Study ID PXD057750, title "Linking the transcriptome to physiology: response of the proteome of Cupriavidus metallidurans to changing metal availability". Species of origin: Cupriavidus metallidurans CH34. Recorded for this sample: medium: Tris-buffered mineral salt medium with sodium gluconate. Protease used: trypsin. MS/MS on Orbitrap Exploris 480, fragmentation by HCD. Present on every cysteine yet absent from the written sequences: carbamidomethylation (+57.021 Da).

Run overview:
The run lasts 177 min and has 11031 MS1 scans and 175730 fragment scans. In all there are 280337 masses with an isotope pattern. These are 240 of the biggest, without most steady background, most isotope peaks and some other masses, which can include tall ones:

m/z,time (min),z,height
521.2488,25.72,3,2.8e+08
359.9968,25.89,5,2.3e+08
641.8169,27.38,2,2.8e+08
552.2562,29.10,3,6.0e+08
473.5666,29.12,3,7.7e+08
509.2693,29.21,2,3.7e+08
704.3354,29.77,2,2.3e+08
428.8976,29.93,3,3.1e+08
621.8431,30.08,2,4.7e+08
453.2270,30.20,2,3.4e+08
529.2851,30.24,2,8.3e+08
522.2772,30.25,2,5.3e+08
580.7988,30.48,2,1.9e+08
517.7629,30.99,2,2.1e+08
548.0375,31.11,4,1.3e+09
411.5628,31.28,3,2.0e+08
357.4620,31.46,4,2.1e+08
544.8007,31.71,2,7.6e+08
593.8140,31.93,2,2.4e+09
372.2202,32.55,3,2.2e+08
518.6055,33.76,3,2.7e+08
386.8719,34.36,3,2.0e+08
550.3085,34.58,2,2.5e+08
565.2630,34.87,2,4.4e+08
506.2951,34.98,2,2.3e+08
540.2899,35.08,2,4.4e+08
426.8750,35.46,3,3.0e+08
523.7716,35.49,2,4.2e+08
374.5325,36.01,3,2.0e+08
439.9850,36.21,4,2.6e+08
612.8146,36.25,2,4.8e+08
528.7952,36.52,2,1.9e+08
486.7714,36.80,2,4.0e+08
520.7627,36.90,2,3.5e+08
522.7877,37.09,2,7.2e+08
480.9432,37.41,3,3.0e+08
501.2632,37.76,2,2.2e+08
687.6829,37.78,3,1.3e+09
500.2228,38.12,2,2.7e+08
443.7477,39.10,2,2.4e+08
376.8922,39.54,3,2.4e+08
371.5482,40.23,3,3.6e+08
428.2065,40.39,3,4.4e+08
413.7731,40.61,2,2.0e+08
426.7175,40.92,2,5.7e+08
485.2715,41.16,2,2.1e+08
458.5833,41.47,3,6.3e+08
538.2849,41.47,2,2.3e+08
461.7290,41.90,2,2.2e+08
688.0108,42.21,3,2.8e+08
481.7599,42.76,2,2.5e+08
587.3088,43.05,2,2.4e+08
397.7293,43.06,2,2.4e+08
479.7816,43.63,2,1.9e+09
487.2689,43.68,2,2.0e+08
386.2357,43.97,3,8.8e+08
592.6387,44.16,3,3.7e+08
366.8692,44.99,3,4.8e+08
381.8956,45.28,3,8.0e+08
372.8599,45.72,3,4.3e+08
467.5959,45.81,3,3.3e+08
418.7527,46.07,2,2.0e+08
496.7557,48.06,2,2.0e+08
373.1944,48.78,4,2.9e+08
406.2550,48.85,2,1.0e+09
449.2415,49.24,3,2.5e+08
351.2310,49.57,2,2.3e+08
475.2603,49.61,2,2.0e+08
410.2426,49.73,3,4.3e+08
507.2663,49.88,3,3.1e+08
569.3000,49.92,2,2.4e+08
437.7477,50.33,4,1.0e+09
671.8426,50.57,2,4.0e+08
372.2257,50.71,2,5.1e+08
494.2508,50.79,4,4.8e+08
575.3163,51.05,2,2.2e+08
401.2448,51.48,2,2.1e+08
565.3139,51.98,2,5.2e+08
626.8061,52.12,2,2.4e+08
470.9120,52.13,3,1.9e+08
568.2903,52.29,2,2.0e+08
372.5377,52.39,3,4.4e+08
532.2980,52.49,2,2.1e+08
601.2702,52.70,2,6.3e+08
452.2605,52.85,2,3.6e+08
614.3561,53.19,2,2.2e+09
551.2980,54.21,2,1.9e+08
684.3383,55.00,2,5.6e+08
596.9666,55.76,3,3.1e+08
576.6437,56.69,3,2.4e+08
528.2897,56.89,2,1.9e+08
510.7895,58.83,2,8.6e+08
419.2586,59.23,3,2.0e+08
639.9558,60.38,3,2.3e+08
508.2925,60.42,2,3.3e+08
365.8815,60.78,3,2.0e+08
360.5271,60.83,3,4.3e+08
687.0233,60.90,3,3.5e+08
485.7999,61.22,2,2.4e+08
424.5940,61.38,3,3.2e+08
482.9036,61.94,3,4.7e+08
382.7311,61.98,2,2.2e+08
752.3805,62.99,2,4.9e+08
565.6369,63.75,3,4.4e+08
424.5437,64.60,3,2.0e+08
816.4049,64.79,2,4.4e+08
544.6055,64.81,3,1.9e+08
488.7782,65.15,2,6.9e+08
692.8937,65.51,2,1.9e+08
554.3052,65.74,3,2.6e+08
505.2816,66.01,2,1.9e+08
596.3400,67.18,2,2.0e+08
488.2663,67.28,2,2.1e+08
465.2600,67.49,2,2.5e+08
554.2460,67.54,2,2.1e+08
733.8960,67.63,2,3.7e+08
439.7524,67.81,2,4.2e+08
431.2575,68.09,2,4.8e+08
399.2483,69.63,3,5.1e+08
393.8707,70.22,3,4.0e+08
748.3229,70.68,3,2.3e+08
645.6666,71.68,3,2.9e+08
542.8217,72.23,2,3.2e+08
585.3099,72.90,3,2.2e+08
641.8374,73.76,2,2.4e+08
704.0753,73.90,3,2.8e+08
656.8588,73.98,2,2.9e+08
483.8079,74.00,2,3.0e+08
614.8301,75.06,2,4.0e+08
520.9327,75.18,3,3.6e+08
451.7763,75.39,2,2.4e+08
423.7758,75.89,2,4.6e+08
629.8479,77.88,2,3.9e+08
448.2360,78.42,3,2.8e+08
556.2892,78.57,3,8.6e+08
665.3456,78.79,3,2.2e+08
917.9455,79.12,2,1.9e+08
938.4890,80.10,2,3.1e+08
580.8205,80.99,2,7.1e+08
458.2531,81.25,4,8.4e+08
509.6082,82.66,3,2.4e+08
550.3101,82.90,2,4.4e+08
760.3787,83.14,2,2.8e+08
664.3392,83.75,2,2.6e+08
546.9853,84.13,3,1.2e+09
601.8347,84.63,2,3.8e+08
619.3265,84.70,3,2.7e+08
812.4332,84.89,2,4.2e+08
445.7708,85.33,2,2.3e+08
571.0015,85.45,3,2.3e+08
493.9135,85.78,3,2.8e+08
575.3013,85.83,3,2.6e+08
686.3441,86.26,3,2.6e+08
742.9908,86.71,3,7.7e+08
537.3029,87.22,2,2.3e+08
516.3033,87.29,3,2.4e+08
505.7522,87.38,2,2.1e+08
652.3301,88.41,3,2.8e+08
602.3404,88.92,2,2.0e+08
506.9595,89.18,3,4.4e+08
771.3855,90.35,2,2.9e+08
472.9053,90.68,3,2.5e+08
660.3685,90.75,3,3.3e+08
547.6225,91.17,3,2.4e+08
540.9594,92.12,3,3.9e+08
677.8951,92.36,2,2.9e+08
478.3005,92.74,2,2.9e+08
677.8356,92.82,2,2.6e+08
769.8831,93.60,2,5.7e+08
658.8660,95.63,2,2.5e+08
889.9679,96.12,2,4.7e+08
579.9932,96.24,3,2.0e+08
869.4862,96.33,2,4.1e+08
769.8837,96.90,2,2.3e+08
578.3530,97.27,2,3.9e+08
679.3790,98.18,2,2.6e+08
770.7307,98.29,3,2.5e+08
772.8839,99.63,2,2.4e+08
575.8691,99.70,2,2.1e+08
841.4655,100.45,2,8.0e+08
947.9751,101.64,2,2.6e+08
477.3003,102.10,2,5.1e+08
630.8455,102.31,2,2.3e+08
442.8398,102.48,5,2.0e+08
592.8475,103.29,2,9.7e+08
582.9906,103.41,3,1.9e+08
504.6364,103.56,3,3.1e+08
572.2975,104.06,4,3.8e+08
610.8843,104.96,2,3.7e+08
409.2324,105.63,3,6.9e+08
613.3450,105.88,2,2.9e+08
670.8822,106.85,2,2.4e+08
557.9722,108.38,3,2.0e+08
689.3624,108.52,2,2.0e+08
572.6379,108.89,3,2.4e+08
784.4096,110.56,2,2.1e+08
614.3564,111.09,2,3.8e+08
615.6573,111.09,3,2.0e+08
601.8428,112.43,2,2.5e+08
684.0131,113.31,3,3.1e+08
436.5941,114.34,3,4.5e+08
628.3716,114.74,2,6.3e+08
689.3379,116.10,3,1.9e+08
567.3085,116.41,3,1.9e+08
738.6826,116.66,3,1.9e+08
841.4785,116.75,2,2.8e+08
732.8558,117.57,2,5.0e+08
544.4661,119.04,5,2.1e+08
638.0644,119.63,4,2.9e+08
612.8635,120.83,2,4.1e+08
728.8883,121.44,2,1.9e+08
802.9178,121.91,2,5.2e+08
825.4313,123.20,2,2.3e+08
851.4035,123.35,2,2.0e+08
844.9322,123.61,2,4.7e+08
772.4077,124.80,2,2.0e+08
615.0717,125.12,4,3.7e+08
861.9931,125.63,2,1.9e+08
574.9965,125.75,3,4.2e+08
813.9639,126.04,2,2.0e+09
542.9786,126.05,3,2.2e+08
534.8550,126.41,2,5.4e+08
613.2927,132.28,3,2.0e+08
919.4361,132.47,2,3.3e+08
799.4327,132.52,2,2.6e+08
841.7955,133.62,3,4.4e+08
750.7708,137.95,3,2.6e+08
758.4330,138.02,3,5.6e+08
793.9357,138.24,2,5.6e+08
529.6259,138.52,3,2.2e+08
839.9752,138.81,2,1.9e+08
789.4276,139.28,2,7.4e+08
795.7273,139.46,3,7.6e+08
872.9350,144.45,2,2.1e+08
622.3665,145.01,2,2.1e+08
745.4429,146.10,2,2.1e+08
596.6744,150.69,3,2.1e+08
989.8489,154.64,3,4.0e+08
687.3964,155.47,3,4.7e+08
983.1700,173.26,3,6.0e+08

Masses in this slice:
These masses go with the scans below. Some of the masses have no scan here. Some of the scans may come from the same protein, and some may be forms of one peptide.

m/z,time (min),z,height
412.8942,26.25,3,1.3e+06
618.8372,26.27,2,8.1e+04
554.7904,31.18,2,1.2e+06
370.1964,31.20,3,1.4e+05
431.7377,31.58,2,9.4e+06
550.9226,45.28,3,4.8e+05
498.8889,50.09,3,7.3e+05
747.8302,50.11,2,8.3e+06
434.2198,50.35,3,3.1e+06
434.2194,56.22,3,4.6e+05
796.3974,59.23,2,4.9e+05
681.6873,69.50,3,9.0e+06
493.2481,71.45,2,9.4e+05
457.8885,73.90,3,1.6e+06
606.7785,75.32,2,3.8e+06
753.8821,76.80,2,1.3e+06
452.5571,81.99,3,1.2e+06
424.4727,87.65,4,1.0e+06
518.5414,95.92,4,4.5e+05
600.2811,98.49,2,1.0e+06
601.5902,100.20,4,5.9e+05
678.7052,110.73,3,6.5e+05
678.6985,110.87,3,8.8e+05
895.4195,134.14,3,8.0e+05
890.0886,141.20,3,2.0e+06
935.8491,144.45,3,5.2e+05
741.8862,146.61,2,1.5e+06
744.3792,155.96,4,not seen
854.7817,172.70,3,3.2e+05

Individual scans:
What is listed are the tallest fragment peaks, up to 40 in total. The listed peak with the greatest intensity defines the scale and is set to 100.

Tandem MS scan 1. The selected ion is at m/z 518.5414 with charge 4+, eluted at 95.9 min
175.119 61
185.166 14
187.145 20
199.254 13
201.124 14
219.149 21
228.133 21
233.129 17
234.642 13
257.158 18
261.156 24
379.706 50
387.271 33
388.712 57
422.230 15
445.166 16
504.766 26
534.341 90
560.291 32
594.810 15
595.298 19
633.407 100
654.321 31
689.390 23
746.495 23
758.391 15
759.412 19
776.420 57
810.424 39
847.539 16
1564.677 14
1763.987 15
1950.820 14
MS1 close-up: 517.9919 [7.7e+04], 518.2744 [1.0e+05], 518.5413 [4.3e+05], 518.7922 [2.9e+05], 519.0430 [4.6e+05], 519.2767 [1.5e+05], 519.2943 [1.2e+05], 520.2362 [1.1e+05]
Assignment: RLPHNASPYTSTIVFLVR (0.90)
Protein: Sulfate transporter subunit periplasmic-binding component of ABC superfamily (cysP, Q1LNM4)
Matched peaks:
mz,ion
633.407,y5
534.341,y4
175.119,y1
388.712,b7(2+)
776.420,b7
379.706,b7-H2O(2+)
387.271,y3
560.291,b10-H2O(2+)
654.321,b12-H2O(2+)
746.495,y6
689.390,b6
257.158,y2-NH3
847.539,y7

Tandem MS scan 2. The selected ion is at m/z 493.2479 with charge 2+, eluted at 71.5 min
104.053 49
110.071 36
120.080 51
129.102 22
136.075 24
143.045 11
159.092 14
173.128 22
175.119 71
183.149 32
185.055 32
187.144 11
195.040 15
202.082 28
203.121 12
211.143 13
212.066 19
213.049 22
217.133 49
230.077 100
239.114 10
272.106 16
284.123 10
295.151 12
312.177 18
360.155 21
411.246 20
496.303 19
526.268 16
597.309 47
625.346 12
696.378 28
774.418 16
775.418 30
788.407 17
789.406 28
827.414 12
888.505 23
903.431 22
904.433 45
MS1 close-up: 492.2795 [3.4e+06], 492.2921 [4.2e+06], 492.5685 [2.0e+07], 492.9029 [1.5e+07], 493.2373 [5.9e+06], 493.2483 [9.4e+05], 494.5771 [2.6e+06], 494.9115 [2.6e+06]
Assignment: ASMVADVHR (0.99)
Protein: Fructose-1,6-bisphosphatase class 1 1 (fbp1, Q1LQ15)
Matched peaks:
mz,ion
175.119,y1
104.053,immonium M
597.309,y5
110.071,immonium H
696.378,y6
411.246,y3
312.177,y2
272.106,b3-H2O
526.268,y4
295.151,y2-NH3
827.414,y7

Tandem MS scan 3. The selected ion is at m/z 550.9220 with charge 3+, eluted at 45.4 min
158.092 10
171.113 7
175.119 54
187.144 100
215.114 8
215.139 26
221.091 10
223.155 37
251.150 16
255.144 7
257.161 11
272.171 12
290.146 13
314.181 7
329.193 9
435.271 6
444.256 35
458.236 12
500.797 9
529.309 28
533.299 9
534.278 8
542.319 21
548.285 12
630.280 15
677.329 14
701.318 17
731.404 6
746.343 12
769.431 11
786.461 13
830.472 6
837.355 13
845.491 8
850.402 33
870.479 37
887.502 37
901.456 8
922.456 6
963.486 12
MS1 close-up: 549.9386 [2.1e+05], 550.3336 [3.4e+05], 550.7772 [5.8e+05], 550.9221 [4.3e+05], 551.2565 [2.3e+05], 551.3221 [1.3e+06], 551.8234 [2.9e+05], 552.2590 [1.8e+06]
Assignment: RYIDECLAGDEGPR (0.99)
Protein: Fructose-1,6-bisphosphatase class 1 1 (fbp1, Q1LQ15)
Matched peaks:
mz,ion
175.119,y1
701.318,y7
630.280,y6
677.329,b5
837.355,b6
458.236,y4
272.171,y2
548.285,b4
158.092,y1-NH3
329.193,y3
255.144,y2-NH3

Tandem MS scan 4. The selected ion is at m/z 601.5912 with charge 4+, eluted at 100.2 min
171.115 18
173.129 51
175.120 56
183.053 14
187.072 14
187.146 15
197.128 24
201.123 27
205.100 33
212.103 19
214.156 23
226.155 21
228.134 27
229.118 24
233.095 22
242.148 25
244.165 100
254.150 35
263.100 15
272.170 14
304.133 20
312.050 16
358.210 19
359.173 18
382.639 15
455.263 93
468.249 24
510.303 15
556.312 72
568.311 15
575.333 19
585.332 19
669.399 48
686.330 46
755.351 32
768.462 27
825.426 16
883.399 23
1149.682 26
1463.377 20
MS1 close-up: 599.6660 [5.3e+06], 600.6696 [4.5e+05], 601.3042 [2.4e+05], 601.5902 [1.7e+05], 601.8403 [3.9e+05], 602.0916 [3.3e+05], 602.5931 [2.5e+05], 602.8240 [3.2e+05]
Assignment: QIKDWNDLIKPGVQVITPNPK (0.90)
Protein: Sulfate transporter subunit periplasmic-binding component of ABC superfamily (cysP, Q1LNM4)
Matched peaks:
mz,ion
244.165,y2
455.263,y4
556.312,y5
669.399,y6
254.150,internal-PGV
768.462,y7
228.134,y4(2+)
201.123,internal-DL-CO
1149.682,y11
242.148,b2
229.118,internal-DL
468.249,b4-NH3
214.156,a2
883.399,b7-NH3
226.155,y2-H2O
575.333,y11(2+)
358.210,y3
212.103,internal-PN

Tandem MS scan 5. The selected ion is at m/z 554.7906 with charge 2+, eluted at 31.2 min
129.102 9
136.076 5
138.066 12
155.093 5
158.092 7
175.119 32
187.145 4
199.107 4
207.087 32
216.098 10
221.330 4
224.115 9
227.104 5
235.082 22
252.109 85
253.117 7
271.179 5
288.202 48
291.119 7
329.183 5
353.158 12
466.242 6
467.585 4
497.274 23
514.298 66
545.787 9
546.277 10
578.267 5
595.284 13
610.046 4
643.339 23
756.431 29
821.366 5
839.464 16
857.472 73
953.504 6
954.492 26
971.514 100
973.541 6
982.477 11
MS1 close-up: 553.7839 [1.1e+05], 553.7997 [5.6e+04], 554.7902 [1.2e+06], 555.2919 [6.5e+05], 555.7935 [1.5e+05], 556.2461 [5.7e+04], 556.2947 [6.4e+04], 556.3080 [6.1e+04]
Assignment: HNTIEPELR (0.99)
Protein: Fructose-1,6-bisphosphatase class 1 1 (fbp1, Q1LQ15)
Matched peaks:
mz,ion
971.514,y8
252.109,b2
857.472,y7
514.298,y4
288.202,y2
175.119,y1
756.431,y6
954.492,y8-NH3
497.274,y4-NH3
643.339,y5
235.082,b2-NH3
839.464,y7-H2O
595.284,b5
353.158,b3
546.277,parent-NH3(2+)
216.098,internal-NT
224.115,a2
545.787,parent-H2O(2+)
158.092,y1-NH3
953.504,y8-H2O
466.242,b4
227.104,internal-EP
329.183,internal-NTI
821.366,b7
271.179,y2-NH3
199.107,internal-EP-CO

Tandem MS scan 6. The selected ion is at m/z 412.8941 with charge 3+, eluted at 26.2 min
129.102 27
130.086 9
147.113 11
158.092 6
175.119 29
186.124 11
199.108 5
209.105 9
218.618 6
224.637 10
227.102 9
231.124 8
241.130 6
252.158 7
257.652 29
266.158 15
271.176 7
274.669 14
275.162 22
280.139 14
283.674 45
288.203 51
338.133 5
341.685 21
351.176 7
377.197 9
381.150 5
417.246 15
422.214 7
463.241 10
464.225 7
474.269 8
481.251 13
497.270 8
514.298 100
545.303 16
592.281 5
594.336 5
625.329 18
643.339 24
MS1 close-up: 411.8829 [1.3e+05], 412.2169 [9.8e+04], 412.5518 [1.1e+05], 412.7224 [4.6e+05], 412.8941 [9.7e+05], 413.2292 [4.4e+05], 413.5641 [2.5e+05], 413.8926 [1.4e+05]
Against scan 5, this peptide measures about 128.09 Da heavier. Shared peaks include scan 5's y1, y2, y4 and y5. Shifted by that mass: that scan's b3 to 481.251 (b4 here), b4 to 594.336 (b5 here).
Assignment: KHNTIEPELR (0.99)
Protein: Fructose-1,6-bisphosphatase class 1 1 (fbp1, Q1LQ15)
Matched peaks:
mz,ion
514.298,y4
288.203,y2
175.119,y1
257.652,y4(2+)
643.339,y5
625.329,y5-H2O
417.246,y3
266.158,b2
481.251,b4
463.241,b4-H2O
227.102,internal-EP
497.270,y4-NH3
464.225,b4-NH3
271.176,y2-NH3
158.092,y1-NH3
241.130,b4(2+)
594.336,b5
199.108,internal-EP-CO

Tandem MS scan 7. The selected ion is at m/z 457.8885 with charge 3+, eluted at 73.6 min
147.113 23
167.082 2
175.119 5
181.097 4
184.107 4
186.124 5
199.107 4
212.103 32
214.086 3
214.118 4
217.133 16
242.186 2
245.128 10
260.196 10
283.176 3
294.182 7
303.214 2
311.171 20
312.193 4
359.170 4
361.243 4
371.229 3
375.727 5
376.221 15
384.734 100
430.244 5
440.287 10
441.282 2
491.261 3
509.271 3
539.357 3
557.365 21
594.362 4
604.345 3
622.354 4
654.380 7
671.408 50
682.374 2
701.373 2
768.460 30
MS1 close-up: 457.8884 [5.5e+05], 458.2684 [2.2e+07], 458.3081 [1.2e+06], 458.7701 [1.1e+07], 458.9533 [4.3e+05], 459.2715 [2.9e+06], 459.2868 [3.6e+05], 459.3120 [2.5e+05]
Assignment: GGVFM[+15.9949]YPWDKR (0.90)
Protein: Fructose-1,6-bisphosphatase class 1 1 (fbp1, Q1LQ15)
Matched peaks:
mz,ion
186.124,a3
175.119,y1
214.118,b3
303.214,y2
701.373,y5
Probable second peptide in the scan: FPNVPTLK, charge 2, m/z 458.27; its peaks: y1 147.113, b2 245.128, y2 260.196, b3 359.170, y3 361.243, y5 557.365, y6 671.408, y7 768.460

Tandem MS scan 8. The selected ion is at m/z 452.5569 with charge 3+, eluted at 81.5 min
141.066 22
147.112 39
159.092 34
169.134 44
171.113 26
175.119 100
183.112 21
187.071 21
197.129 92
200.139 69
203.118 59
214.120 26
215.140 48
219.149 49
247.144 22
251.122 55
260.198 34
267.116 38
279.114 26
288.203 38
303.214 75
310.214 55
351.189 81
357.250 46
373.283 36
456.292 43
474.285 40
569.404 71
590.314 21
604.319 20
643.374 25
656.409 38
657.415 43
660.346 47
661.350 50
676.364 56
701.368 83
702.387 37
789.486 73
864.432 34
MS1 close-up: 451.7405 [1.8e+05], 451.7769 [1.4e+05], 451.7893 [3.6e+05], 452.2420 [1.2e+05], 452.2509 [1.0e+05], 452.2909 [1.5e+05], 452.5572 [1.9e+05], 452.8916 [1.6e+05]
Relative to scan 7, this peptide measures about 15.99 Da lighter. Recurring here: that scan's b3, y1, y2 and y5.
Assignment: GGVFMYPWDKR (0.99)
Protein: Fructose-1,6-bisphosphatase class 1 1 (fbp1, Q1LQ15)
Matched peaks:
mz,ion
175.119,y1
701.368,y5
351.189,y5(2+)
303.214,y2
864.432,y6
159.092,immonium W
214.120,b3
604.319,y4

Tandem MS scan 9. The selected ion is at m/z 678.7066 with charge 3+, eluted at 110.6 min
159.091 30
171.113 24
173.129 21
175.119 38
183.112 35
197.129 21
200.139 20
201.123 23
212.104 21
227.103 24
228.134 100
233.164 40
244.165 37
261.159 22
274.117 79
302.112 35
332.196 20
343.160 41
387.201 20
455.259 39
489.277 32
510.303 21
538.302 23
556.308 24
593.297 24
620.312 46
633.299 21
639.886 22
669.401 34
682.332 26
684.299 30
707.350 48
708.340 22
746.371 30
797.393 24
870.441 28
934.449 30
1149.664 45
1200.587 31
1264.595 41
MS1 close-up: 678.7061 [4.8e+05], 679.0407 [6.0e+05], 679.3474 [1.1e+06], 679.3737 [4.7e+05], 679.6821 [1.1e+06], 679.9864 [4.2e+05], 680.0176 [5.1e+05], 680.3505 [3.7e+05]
Compared with scan 4, this peptide measures about 369.24 Da lighter. Recurring here: that scan's y2, y4, y4(2+), y5, y6 and y11.
Assignment: DWNDLIKPGVQVITPNPK (0.90)
Protein: Sulfate transporter subunit periplasmic-binding component of ABC superfamily (cysP, Q1LNM4)
Matched peaks:
mz,ion
228.134,y4(2+)
274.117,a2
1149.664,y11
343.160,internal-NDL
455.259,y4
244.165,y2
302.112,b2
669.401,y6
159.091,immonium W
556.308,y5
538.302,y5-H2O

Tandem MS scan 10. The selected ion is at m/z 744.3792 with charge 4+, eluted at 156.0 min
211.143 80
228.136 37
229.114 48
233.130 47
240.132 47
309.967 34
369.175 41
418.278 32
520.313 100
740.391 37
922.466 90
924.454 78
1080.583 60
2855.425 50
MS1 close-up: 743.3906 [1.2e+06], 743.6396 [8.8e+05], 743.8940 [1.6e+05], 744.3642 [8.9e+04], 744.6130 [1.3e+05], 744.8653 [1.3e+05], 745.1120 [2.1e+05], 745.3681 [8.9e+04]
Assignment: none found

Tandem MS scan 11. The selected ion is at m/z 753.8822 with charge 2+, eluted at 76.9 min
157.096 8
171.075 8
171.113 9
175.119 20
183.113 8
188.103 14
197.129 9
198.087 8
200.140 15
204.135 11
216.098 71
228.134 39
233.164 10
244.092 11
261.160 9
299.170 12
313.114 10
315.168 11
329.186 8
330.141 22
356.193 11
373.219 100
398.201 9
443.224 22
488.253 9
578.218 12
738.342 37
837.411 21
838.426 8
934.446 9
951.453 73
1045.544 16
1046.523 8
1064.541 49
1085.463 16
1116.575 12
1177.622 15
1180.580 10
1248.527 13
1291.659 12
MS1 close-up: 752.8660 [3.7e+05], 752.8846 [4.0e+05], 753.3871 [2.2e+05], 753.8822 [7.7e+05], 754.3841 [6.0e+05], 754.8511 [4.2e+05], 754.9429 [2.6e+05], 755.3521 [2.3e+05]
Assignment: NTNLLNVSYDPTR (0.99)
Protein: Sulfate transporter subunit periplasmic-binding component of ABC superfamily (cysP, Q1LNM4)
Matched peaks:
mz,ion
373.219,y3
951.453,y8
216.098,b2
1064.541,y9
228.134,internal-NL
738.342,y6
330.141,b3
443.224,b4
837.411,y7
175.119,y1
200.140,internal-NL-CO
1177.622,y10
188.103,a2
1291.659,y11
356.193,y3-NH3
313.114,b3-NH3
198.087,b2-H2O
1046.523,y9-H2O

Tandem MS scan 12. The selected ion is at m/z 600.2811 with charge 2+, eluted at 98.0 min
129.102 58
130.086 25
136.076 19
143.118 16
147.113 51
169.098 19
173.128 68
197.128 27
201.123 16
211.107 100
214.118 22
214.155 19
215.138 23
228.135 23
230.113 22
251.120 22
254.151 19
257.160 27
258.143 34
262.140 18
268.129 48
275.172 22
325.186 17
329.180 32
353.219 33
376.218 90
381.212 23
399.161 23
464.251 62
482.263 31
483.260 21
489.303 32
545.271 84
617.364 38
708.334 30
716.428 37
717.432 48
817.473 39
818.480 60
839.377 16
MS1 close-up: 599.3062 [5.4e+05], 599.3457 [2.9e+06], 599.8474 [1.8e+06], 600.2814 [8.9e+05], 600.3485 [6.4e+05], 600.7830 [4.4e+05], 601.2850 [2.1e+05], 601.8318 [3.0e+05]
Compared with scan 8, the neutral mass is about 156.10 Da lighter. Shared peaks include that scan's b3. Moved by the same mass: that scan's y2 to 147.113 (y1 here), y5 to 545.271 (y4 here), y6 to 708.334 (y5 here).
Assignment: GGVFMYPWDK (0.99)
Protein: Fructose-1,6-bisphosphatase class 1 1 (fbp1, Q1LQ15)
Matched peaks:
mz,ion
545.271,y4
129.102,y1-H2O
147.113,y1
708.334,y5
130.086,y1-NH3
214.118,b3
136.076,immonium Y
262.140,y2
839.377,y6

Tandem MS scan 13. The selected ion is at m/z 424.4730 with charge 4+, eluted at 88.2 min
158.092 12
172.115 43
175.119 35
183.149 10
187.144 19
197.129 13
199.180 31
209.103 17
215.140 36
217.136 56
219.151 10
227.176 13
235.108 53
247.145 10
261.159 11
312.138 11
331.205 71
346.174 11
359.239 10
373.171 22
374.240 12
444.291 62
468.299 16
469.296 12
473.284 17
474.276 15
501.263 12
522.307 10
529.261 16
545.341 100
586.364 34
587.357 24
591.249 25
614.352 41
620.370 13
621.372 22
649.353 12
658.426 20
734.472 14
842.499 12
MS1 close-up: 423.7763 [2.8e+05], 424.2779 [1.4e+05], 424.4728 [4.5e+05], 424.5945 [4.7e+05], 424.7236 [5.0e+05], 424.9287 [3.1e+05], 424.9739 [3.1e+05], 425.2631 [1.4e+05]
Assignment: unidentified

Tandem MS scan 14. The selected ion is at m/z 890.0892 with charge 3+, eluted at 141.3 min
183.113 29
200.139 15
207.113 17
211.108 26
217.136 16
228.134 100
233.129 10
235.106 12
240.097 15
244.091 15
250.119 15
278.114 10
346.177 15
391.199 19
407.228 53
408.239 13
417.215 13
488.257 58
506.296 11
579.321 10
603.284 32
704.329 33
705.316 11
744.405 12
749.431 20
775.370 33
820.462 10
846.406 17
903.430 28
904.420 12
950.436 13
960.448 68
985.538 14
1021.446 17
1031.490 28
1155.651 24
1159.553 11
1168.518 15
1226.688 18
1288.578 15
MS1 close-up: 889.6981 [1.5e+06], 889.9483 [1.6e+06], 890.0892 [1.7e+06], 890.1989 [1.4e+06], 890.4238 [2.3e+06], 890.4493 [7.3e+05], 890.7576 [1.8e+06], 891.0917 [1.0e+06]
Assignment: LMYEANPMAFLVEQAGGAATN[+0.9840]GQQR (0.99)
Protein: Fructose-1,6-bisphosphatase class 1 1 (fbp1, Q1LQ15)
Matched peaks:
mz,ion
960.448,y10
488.257,y4
775.370,y7
704.329,y6
603.284,y5
1031.490,y11
903.430,y9
1021.446,b9
846.406,y8
217.136,a2
1288.578,y13
1168.518,b10
1159.553,y12

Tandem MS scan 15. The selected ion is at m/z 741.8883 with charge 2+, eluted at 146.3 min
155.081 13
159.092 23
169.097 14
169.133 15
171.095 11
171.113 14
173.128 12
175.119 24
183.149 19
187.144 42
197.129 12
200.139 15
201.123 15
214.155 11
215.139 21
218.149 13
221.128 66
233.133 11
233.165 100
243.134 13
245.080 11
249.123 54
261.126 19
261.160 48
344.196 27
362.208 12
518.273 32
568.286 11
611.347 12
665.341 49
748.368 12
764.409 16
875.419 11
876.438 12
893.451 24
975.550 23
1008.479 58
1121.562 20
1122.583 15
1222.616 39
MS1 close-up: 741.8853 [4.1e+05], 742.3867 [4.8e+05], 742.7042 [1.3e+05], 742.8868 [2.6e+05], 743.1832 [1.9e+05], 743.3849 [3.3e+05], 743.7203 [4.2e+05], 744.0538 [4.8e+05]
Assignment: LFTIDEVFGGWAK (0.99)
Protein: Sulfate transporter subunit periplasmic-binding component of ABC superfamily (cysP, Q1LNM4)
Matched peaks:
mz,ion
233.165,a2
221.128,internal-FT-CO
1008.479,y9
249.123,internal-FT
665.341,y6
261.160,b2
187.144,internal-TI-CO
1222.616,y11
518.273,y5
344.196,b3-H2O
893.451,y8
159.092,immonium W
215.139,internal-TI
1121.562,y10
764.409,y7
200.139,y2-H2O
201.123,y2-NH3
218.149,y2
197.129,internal-TI-H2O
362.208,b3

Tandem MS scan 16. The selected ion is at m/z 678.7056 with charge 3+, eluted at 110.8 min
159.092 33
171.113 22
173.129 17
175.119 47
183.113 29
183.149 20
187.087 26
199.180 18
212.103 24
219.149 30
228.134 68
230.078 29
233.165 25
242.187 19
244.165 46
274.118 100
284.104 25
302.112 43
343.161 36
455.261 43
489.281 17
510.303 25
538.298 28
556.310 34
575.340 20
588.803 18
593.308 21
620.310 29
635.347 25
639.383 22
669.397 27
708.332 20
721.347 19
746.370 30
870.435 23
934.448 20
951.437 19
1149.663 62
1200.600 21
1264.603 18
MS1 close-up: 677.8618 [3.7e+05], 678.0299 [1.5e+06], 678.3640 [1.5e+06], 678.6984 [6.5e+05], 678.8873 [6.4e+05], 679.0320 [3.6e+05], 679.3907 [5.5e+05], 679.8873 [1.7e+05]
Same precursor as scan 9 and at about the same time. The peaks in common include scan 9's b2, y2, y4, y4(2+), y5, y6 and y11.
Assignment: DWNDLIKPGVQVITPNPK (0.90)
Protein: Sulfate transporter subunit periplasmic-binding component of ABC superfamily (cysP, Q1LNM4)
Matched peaks:
mz,ion
274.118,a2
228.134,y4(2+)
1149.663,y11
244.165,y2
455.261,y4
302.112,b2
343.161,internal-NDL
556.310,y5
159.092,immonium W
230.078,internal-ND
538.298,y5-H2O
669.397,y6
284.104,b2-H2O
212.103,internal-PN
639.383,y12(2+)
575.340,y11(2+)
242.187,internal-IK

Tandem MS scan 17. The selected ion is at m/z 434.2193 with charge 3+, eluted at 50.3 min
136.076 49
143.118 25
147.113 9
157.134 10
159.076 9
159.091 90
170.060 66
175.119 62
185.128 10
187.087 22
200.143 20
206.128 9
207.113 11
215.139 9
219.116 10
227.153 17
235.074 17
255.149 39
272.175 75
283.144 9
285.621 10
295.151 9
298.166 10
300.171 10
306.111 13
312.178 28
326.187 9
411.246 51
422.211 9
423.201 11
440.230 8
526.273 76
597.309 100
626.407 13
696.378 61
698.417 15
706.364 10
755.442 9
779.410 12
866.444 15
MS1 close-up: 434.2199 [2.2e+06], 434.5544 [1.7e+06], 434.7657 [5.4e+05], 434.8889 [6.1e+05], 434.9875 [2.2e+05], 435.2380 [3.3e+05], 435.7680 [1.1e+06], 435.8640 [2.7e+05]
Compared with scan 2, this peptide measures about 315.15 Da heavier. Shared peaks include that scan's y1, y2, y3, y4, y5 and y6.
Assignment: WIASM[+15.9949]VADVHR (0.99)
Protein: Fructose-1,6-bisphosphatase class 1 1 (fbp1, Q1LQ15)
Matched peaks:
mz,ion
597.309,y5
159.091,immonium W
526.273,y4
272.175,a2
175.119,y1
696.378,y6
411.246,y3
312.178,y2
235.074,internal-SM[+15.9949]
866.444,y8-CH4SO
306.111,internal-ASM[+15.9949]
779.410,y7-CH4SO
423.201,internal-ADVH
157.134,internal-IA-CO
185.128,internal-IA
300.171,b2
206.128,y3(2+)
295.151,y2-NH3
159.076,internal-AS
422.211,y7(2+)
440.230,b4-H2O

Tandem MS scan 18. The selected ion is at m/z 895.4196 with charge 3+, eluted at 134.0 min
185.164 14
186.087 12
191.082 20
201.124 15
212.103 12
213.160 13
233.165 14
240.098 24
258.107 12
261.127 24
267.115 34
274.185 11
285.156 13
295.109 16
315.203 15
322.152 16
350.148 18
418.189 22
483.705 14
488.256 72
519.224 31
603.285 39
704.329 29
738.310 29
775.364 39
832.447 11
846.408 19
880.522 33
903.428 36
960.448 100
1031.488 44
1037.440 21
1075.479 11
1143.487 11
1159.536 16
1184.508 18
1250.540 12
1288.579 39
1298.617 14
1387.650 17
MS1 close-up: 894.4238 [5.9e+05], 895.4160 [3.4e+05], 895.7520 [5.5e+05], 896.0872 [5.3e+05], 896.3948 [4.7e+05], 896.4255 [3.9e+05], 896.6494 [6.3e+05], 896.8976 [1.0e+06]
Against scan 14, the neutral mass is about 15.99 Da heavier. Recurring here: that scan's y6, y7, y8, y9, y10, y11, y12 and y13. Shifted by that mass: scan 14's b9 to 1037.440, b10 to 1184.508.
Assignment: LM[+15.9949]YEANPMAFLVEQAGGAATN[+0.9840]GQQR (0.98)
Protein: Fructose-1,6-bisphosphatase class 1 1 (fbp1, Q1LQ15)
Matched peaks:
mz,ion
960.448,y10
488.256,y4
1031.488,y11
775.364,y7
1288.579,y13
603.285,y5
903.428,y9
704.329,y6
738.310,b6
240.098,internal-EQ-H2O
261.127,b2
1037.440,b9
846.408,y8
1184.508,b10
1387.650,y14
1159.536,y12
185.164,internal-LV-CO
213.160,internal-LV
258.107,internal-EQ
212.103,internal-NP
186.087,internal-AN

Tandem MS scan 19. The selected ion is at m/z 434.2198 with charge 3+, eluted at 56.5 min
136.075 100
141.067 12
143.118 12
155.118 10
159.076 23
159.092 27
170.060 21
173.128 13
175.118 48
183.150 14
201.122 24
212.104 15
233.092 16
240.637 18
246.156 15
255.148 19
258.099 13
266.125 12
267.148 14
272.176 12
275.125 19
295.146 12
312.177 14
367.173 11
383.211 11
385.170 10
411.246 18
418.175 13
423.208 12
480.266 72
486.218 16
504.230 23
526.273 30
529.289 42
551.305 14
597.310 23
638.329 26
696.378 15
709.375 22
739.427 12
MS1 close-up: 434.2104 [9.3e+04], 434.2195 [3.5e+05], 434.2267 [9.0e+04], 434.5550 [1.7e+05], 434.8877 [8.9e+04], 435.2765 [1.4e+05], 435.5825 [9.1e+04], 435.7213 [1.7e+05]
Same precursor as scan 17, but 6 min later. Recurring here: that scan's y1, y2, y3, y4, y5 and y6.
Assignment: WIASM[+15.9949]VADVHR (0.99)
Protein: Fructose-1,6-bisphosphatase class 1 1 (fbp1, Q1LQ15)
Matched peaks:
mz,ion
175.118,y1
526.273,y4
159.092,immonium W
597.310,y5
411.246,y3
696.378,y6
312.177,y2
272.176,a2

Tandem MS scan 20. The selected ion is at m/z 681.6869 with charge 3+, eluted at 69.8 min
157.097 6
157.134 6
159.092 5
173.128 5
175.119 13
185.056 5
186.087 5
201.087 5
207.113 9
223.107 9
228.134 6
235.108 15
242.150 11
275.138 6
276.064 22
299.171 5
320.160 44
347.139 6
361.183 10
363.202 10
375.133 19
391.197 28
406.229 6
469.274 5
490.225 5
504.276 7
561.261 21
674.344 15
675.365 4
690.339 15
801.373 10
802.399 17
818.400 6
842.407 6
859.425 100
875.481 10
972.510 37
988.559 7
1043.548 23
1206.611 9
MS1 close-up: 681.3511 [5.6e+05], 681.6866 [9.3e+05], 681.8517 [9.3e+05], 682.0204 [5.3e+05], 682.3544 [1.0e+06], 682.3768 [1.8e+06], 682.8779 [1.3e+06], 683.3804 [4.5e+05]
Assignment: GALAGVLGSAGTGNVQGETQQK (0.60)
Protein: Fructose-1,6-bisphosphatase class 1 1 (fbp1, Q1LQ15), if the peptide is right
Matched peaks:
mz,ion
690.339,y6
242.150,b3
801.373,y7-NH3
504.276,y4
818.400,y7
469.274,b6

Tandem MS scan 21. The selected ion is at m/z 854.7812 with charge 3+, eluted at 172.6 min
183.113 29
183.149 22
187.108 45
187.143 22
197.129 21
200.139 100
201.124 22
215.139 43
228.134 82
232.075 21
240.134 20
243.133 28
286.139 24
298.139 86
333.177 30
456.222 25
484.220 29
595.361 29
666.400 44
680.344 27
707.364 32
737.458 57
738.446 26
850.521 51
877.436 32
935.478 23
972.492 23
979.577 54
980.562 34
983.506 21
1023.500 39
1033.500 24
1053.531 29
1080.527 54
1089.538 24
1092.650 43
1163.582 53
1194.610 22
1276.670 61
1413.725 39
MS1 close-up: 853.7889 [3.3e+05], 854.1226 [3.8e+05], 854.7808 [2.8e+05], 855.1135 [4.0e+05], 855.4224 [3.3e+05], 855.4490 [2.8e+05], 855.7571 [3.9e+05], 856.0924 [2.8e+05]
Assignment: SVIDGLDADVVTLALGYDIDAIADK (0.60)
Protein: Sulfate transporter subunit periplasmic-binding component of ABC superfamily (cysP, Q1LNM4), if the peptide is right
Matched peaks:
mz,ion
1080.527,y10
187.108,b2
1023.500,y9
333.177,y3

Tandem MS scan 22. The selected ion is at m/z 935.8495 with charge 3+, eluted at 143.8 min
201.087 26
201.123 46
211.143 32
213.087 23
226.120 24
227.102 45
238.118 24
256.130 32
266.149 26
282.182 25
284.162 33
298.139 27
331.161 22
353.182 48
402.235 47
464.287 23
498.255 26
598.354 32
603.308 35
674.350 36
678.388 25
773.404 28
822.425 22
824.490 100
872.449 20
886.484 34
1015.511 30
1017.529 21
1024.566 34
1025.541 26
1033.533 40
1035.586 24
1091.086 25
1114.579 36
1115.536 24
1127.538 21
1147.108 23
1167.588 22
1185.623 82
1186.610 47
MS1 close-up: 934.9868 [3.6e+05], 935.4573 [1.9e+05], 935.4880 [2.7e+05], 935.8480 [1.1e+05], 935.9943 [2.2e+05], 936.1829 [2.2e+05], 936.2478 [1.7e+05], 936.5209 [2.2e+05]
Assignment: ELGPDKFDIVAPSVSILAEPPVAVVDK (0.60)
Protein: Sulfate transporter subunit periplasmic-binding component of ABC superfamily (cysP, Q1LNM4), if the peptide is right
Matched peaks:
mz,ion
824.490,y8
1185.623,b11
1114.579,b10
1024.566,y10
284.162,internal-PSV
256.130,internal-APS
1015.511,b9
298.139,internal-AEP
266.149,internal-PSV-H2O
238.118,internal-APS-H2O
464.287,internal-PPVAV

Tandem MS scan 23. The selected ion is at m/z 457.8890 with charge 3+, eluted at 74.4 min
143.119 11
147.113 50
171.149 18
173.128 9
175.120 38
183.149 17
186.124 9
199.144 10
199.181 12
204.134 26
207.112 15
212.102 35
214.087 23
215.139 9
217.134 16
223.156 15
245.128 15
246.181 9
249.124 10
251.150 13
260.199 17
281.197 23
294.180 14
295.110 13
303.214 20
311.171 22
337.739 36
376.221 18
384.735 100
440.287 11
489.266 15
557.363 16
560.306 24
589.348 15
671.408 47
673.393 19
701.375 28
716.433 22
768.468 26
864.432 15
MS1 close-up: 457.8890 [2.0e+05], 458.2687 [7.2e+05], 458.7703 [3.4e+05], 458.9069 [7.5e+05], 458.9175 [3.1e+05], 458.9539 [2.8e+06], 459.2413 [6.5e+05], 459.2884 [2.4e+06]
Same precursor as scan 7. Shared peaks include that scan's y1, y2 and y5.
Assignment: GGVFM[+15.9949]YPWDKR (0.90)
Protein: Fructose-1,6-bisphosphatase class 1 1 (fbp1, Q1LQ15)
Matched peaks:
mz,ion
175.120,y1
701.375,y5
303.214,y2
864.432,y6
186.124,a3

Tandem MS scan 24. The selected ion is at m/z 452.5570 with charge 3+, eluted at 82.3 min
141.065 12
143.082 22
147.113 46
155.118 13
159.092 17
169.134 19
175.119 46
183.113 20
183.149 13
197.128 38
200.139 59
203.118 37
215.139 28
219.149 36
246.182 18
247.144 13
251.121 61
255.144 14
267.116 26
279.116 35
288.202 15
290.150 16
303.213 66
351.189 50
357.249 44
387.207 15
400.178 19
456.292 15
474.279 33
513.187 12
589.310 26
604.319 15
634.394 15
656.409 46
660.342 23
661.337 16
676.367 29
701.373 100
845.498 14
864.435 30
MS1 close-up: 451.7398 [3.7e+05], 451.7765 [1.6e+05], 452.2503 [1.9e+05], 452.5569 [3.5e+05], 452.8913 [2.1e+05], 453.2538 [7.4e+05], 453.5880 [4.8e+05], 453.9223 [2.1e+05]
Same precursor as scan 8. The peaks in common include scan 8's y1, y2, y4, y5, y5(2+) and y6.
Assignment: GGVFMYPWDKR (0.99)
Protein: Fructose-1,6-bisphosphatase class 1 1 (fbp1, Q1LQ15)
Matched peaks:
mz,ion
701.373,y5
303.213,y2
351.189,y5(2+)
175.119,y1
864.435,y6
159.092,immonium W
604.319,y4

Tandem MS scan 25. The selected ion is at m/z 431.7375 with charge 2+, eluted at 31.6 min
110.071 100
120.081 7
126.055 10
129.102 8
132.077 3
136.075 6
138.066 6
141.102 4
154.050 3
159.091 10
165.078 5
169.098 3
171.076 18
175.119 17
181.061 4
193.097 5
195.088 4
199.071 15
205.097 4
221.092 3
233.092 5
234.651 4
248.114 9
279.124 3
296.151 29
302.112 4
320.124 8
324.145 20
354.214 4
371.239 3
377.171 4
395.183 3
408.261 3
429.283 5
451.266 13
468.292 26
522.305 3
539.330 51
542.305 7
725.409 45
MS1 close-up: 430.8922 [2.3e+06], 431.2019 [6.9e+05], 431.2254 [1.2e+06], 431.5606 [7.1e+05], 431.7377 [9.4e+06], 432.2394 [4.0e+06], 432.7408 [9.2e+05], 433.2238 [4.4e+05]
Assignment: HWAPPVR (0.99)
Protein: Fructose-1,6-bisphosphatase class 1 1 (fbp1, Q1LQ15)
Matched peaks:
mz,ion
110.071,immonium H
539.330,y5
725.409,y6
296.151,a2
468.292,y4
324.145,b2
175.119,y1
451.266,y4-NH3
159.091,immonium W
234.651,y4(2+)
377.171,b3-H2O
141.102,internal-AP-CO
354.214,y3-NH3
371.239,y3
395.183,b3
522.305,y5-NH3
169.098,internal-AP

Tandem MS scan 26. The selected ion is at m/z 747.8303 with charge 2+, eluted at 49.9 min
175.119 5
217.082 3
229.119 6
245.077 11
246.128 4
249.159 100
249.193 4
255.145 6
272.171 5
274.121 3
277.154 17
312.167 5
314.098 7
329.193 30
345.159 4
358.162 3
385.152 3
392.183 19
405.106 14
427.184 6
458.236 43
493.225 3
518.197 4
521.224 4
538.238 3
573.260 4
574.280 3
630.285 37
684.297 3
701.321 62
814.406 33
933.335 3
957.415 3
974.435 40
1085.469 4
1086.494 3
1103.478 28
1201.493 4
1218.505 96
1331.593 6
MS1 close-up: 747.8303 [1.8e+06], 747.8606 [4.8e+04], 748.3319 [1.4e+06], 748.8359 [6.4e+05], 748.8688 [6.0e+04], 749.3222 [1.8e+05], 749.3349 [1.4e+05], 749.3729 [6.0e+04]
Compared with scan 3, this peptide measures about 156.10 Da lighter. The peaks in common include scan 3's y1, y2, y3, y4, y6 and y7. Shifted by that mass: scan 3's b4 to 392.183 (b3 here), b5 to 521.224 (b4 here).
Assignment: YIDECLAGDEGPR (0.99)
Protein: Fructose-1,6-bisphosphatase class 1 1 (fbp1, Q1LQ15)
Matched peaks:
mz,ion
249.159,a2
1218.505,y11
701.321,y7
458.236,y4
974.435,y9
630.285,y6
814.406,y8
329.193,y3
1103.478,y10
392.183,b3
277.154,b2
405.106,internal-DEC
245.077,internal-DE
255.145,y2-NH3
229.119,internal-ID
1331.593,y12
175.119,y1
272.171,y2
312.167,y3-NH3
521.224,b4
573.260,y5
246.128,internal-CL-CO
1085.469,y10-H2O
345.159,internal-CLA
274.121,internal-CL
217.082,internal-DE-CO
684.297,y7-NH3
957.415,y9-NH3
358.162,internal-IDE

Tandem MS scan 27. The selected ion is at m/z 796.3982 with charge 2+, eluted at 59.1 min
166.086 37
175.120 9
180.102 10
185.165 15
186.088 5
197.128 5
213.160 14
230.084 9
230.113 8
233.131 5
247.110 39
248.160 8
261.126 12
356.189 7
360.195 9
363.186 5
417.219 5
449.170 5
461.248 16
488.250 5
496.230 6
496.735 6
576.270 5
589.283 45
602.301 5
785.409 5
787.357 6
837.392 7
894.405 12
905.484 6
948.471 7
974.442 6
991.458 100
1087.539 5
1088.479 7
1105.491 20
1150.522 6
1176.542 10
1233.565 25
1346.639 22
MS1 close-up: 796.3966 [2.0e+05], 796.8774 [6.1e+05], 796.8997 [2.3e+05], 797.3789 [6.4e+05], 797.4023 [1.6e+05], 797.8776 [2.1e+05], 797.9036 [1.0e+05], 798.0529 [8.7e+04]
Assignment: VLTQSDVM[+15.9949]IPEDTK (0.85)
Protein: Fructose-1,6-bisphosphatase class 1 1 (fbp1, Q1LQ15)
Matched peaks:
mz,ion
589.283,y5
185.165,a2
213.160,b2
248.160,y2
948.471,y8
1150.522,y10
363.186,y3

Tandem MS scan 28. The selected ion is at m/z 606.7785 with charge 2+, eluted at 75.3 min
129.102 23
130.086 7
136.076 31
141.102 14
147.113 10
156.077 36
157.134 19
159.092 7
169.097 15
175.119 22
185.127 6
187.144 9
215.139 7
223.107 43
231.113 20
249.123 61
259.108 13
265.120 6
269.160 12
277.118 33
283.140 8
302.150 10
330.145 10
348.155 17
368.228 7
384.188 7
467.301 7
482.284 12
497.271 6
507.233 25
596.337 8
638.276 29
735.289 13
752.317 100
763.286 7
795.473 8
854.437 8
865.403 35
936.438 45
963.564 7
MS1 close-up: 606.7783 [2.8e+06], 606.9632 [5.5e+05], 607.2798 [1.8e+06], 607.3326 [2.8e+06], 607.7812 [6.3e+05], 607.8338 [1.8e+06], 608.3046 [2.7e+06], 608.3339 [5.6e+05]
Assignment: EFAINMSNMR (0.99)
Protein: Fructose-1,6-bisphosphatase class 1 1 (fbp1, Q1LQ15)
Matched peaks:
mz,ion
752.317,y6
249.123,a2
936.438,y8
865.403,y7
277.118,b2
638.276,y5
507.233,y4
175.119,y1
157.134,internal-AI-CO
348.155,b3
735.289,y6-NH3
259.108,b2-H2O
330.145,b3-H2O
185.127,internal-AI

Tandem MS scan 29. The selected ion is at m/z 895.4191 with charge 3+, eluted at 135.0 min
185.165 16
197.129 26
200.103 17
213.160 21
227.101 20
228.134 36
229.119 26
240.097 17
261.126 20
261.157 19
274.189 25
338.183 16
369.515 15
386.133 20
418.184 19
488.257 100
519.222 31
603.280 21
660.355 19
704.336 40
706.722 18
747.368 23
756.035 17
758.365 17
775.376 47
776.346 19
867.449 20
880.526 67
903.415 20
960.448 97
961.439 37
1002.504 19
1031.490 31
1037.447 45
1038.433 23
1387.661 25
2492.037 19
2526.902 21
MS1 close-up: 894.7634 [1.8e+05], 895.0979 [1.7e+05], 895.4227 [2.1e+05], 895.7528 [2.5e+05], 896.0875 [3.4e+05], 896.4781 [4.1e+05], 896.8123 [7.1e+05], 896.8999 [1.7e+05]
Same precursor as scan 18. The peaks in common include scan 18's y4, y5, y6, y7, y9, y10, y11 and y14.
Assignment: LM[+15.9949]YEANPMAFLVEQAGGAATN[+0.9840]GQQR (0.85)
Protein: Fructose-1,6-bisphosphatase class 1 1 (fbp1, Q1LQ15)
Matched peaks:
mz,ion
488.257,y4
960.448,y10
775.376,y7
1037.447,b9
704.336,y6
1031.490,y11
229.119,internal-VE
197.129,b2-CH4SO
1387.661,y14
603.280,y5
213.160,internal-LV
261.126,b2
903.415,y9
200.103,internal-QA
185.165,internal-LV-CO

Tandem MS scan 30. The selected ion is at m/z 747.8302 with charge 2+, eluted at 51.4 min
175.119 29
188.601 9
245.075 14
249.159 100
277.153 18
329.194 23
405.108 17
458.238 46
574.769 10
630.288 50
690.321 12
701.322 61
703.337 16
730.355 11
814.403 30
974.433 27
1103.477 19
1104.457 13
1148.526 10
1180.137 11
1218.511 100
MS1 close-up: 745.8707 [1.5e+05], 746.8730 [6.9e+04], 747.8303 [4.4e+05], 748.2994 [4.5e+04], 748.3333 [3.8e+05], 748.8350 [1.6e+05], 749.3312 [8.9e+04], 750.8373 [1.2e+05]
The same precursor as scan 26, but 2 min later. Shared peaks include that scan's y3, y4, y6, y7, y8, y9, y10 and y11.
Assignment: YIDECLAGDEGPR (0.99)
Protein: Fructose-1,6-bisphosphatase class 1 1 (fbp1, Q1LQ15)
Matched peaks:
mz,ion
249.159,a2
1218.511,y11
701.322,y7
630.288,y6
458.238,y4
814.403,y8
175.119,y1
974.433,y9
329.194,y3
1103.477,y10
277.153,b2
405.108,internal-DEC
245.075,internal-DE

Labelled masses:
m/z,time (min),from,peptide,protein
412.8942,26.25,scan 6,KHNTIEPELR,fbp1
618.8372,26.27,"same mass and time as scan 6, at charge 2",KHNTIEPELR,fbp1
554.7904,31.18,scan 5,HNTIEPELR,fbp1
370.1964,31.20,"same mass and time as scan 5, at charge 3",HNTIEPELR,fbp1
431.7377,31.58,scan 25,HWAPPVR,fbp1
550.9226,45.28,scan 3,RYIDECLAGDEGPR,fbp1
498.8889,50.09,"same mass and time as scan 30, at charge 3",YIDECLAGDEGPR,fbp1
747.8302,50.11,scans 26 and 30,YIDECLAGDEGPR,fbp1
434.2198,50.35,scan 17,WIASM[+15.9949]VADVHR,fbp1
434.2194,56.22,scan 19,WIASM[+15.9949]VADVHR,fbp1
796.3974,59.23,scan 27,VLTQSDVM[+15.9949]IPEDTK,fbp1
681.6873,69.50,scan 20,GALAGVLGSAGTGNVQGETQQK (uncertain),"fbp1, if the peptide is right"
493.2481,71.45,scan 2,ASMVADVHR,fbp1
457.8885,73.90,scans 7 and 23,GGVFM[+15.9949]YPWDKR,fbp1
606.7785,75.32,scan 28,EFAINMSNMR,fbp1
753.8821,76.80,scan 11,NTNLLNVSYDPTR,cysP
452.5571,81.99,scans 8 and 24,GGVFMYPWDKR,fbp1
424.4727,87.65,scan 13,unknown,-
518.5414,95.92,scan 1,RLPHNASPYTSTIVFLVR,cysP
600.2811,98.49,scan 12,GGVFMYPWDK,fbp1
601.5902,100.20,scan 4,QIKDWNDLIKPGVQVITPNPK,cysP
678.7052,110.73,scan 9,DWNDLIKPGVQVITPNPK,cysP
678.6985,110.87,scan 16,DWNDLIKPGVQVITPNPK,cysP
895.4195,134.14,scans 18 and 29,LM[+15.9949]YEANPMAFLVEQAGGAATN[+0.9840]GQQR,fbp1
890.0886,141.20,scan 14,LMYEANPMAFLVEQAGGAATN[+0.9840]GQQR,fbp1
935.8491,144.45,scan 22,ELGPDKFDIVAPSVSILAEPPVAVVDK (uncertain),"cysP, if the peptide is right"
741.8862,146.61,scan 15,LFTIDEVFGGWAK,cysP
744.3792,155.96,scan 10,unknown,-
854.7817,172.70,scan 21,SVIDGLDADVVTLALGYDIDAIADK (uncertain),"cysP, if the peptide is right"

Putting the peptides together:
- Scans 1, 4, 9, 11, 15 and 16: 5 peptides of Sulfate transporter subunit periplasmic-binding component of ABC superfamily (cysP, Q1LNM4). These scans cover residues 24-36, 107-124, 130-150 and 302-314 of its 335 residues. Scans 21 and 22 may belong here too.
- Scans 2, 3, 5, 6, 7, 8, 12, 14, 17, 18, 19, 23, 24, 25, 26, 27, 28, 29 and 30: 12 peptides of Fructose-1,6-bisphosphatase class 1 1 (fbp1, Q1LQ15). These scans cover residues 16-25, 190-234, 242-252, 257-267 and 277-301 of its 338 residues. Scan 20 may belong here too.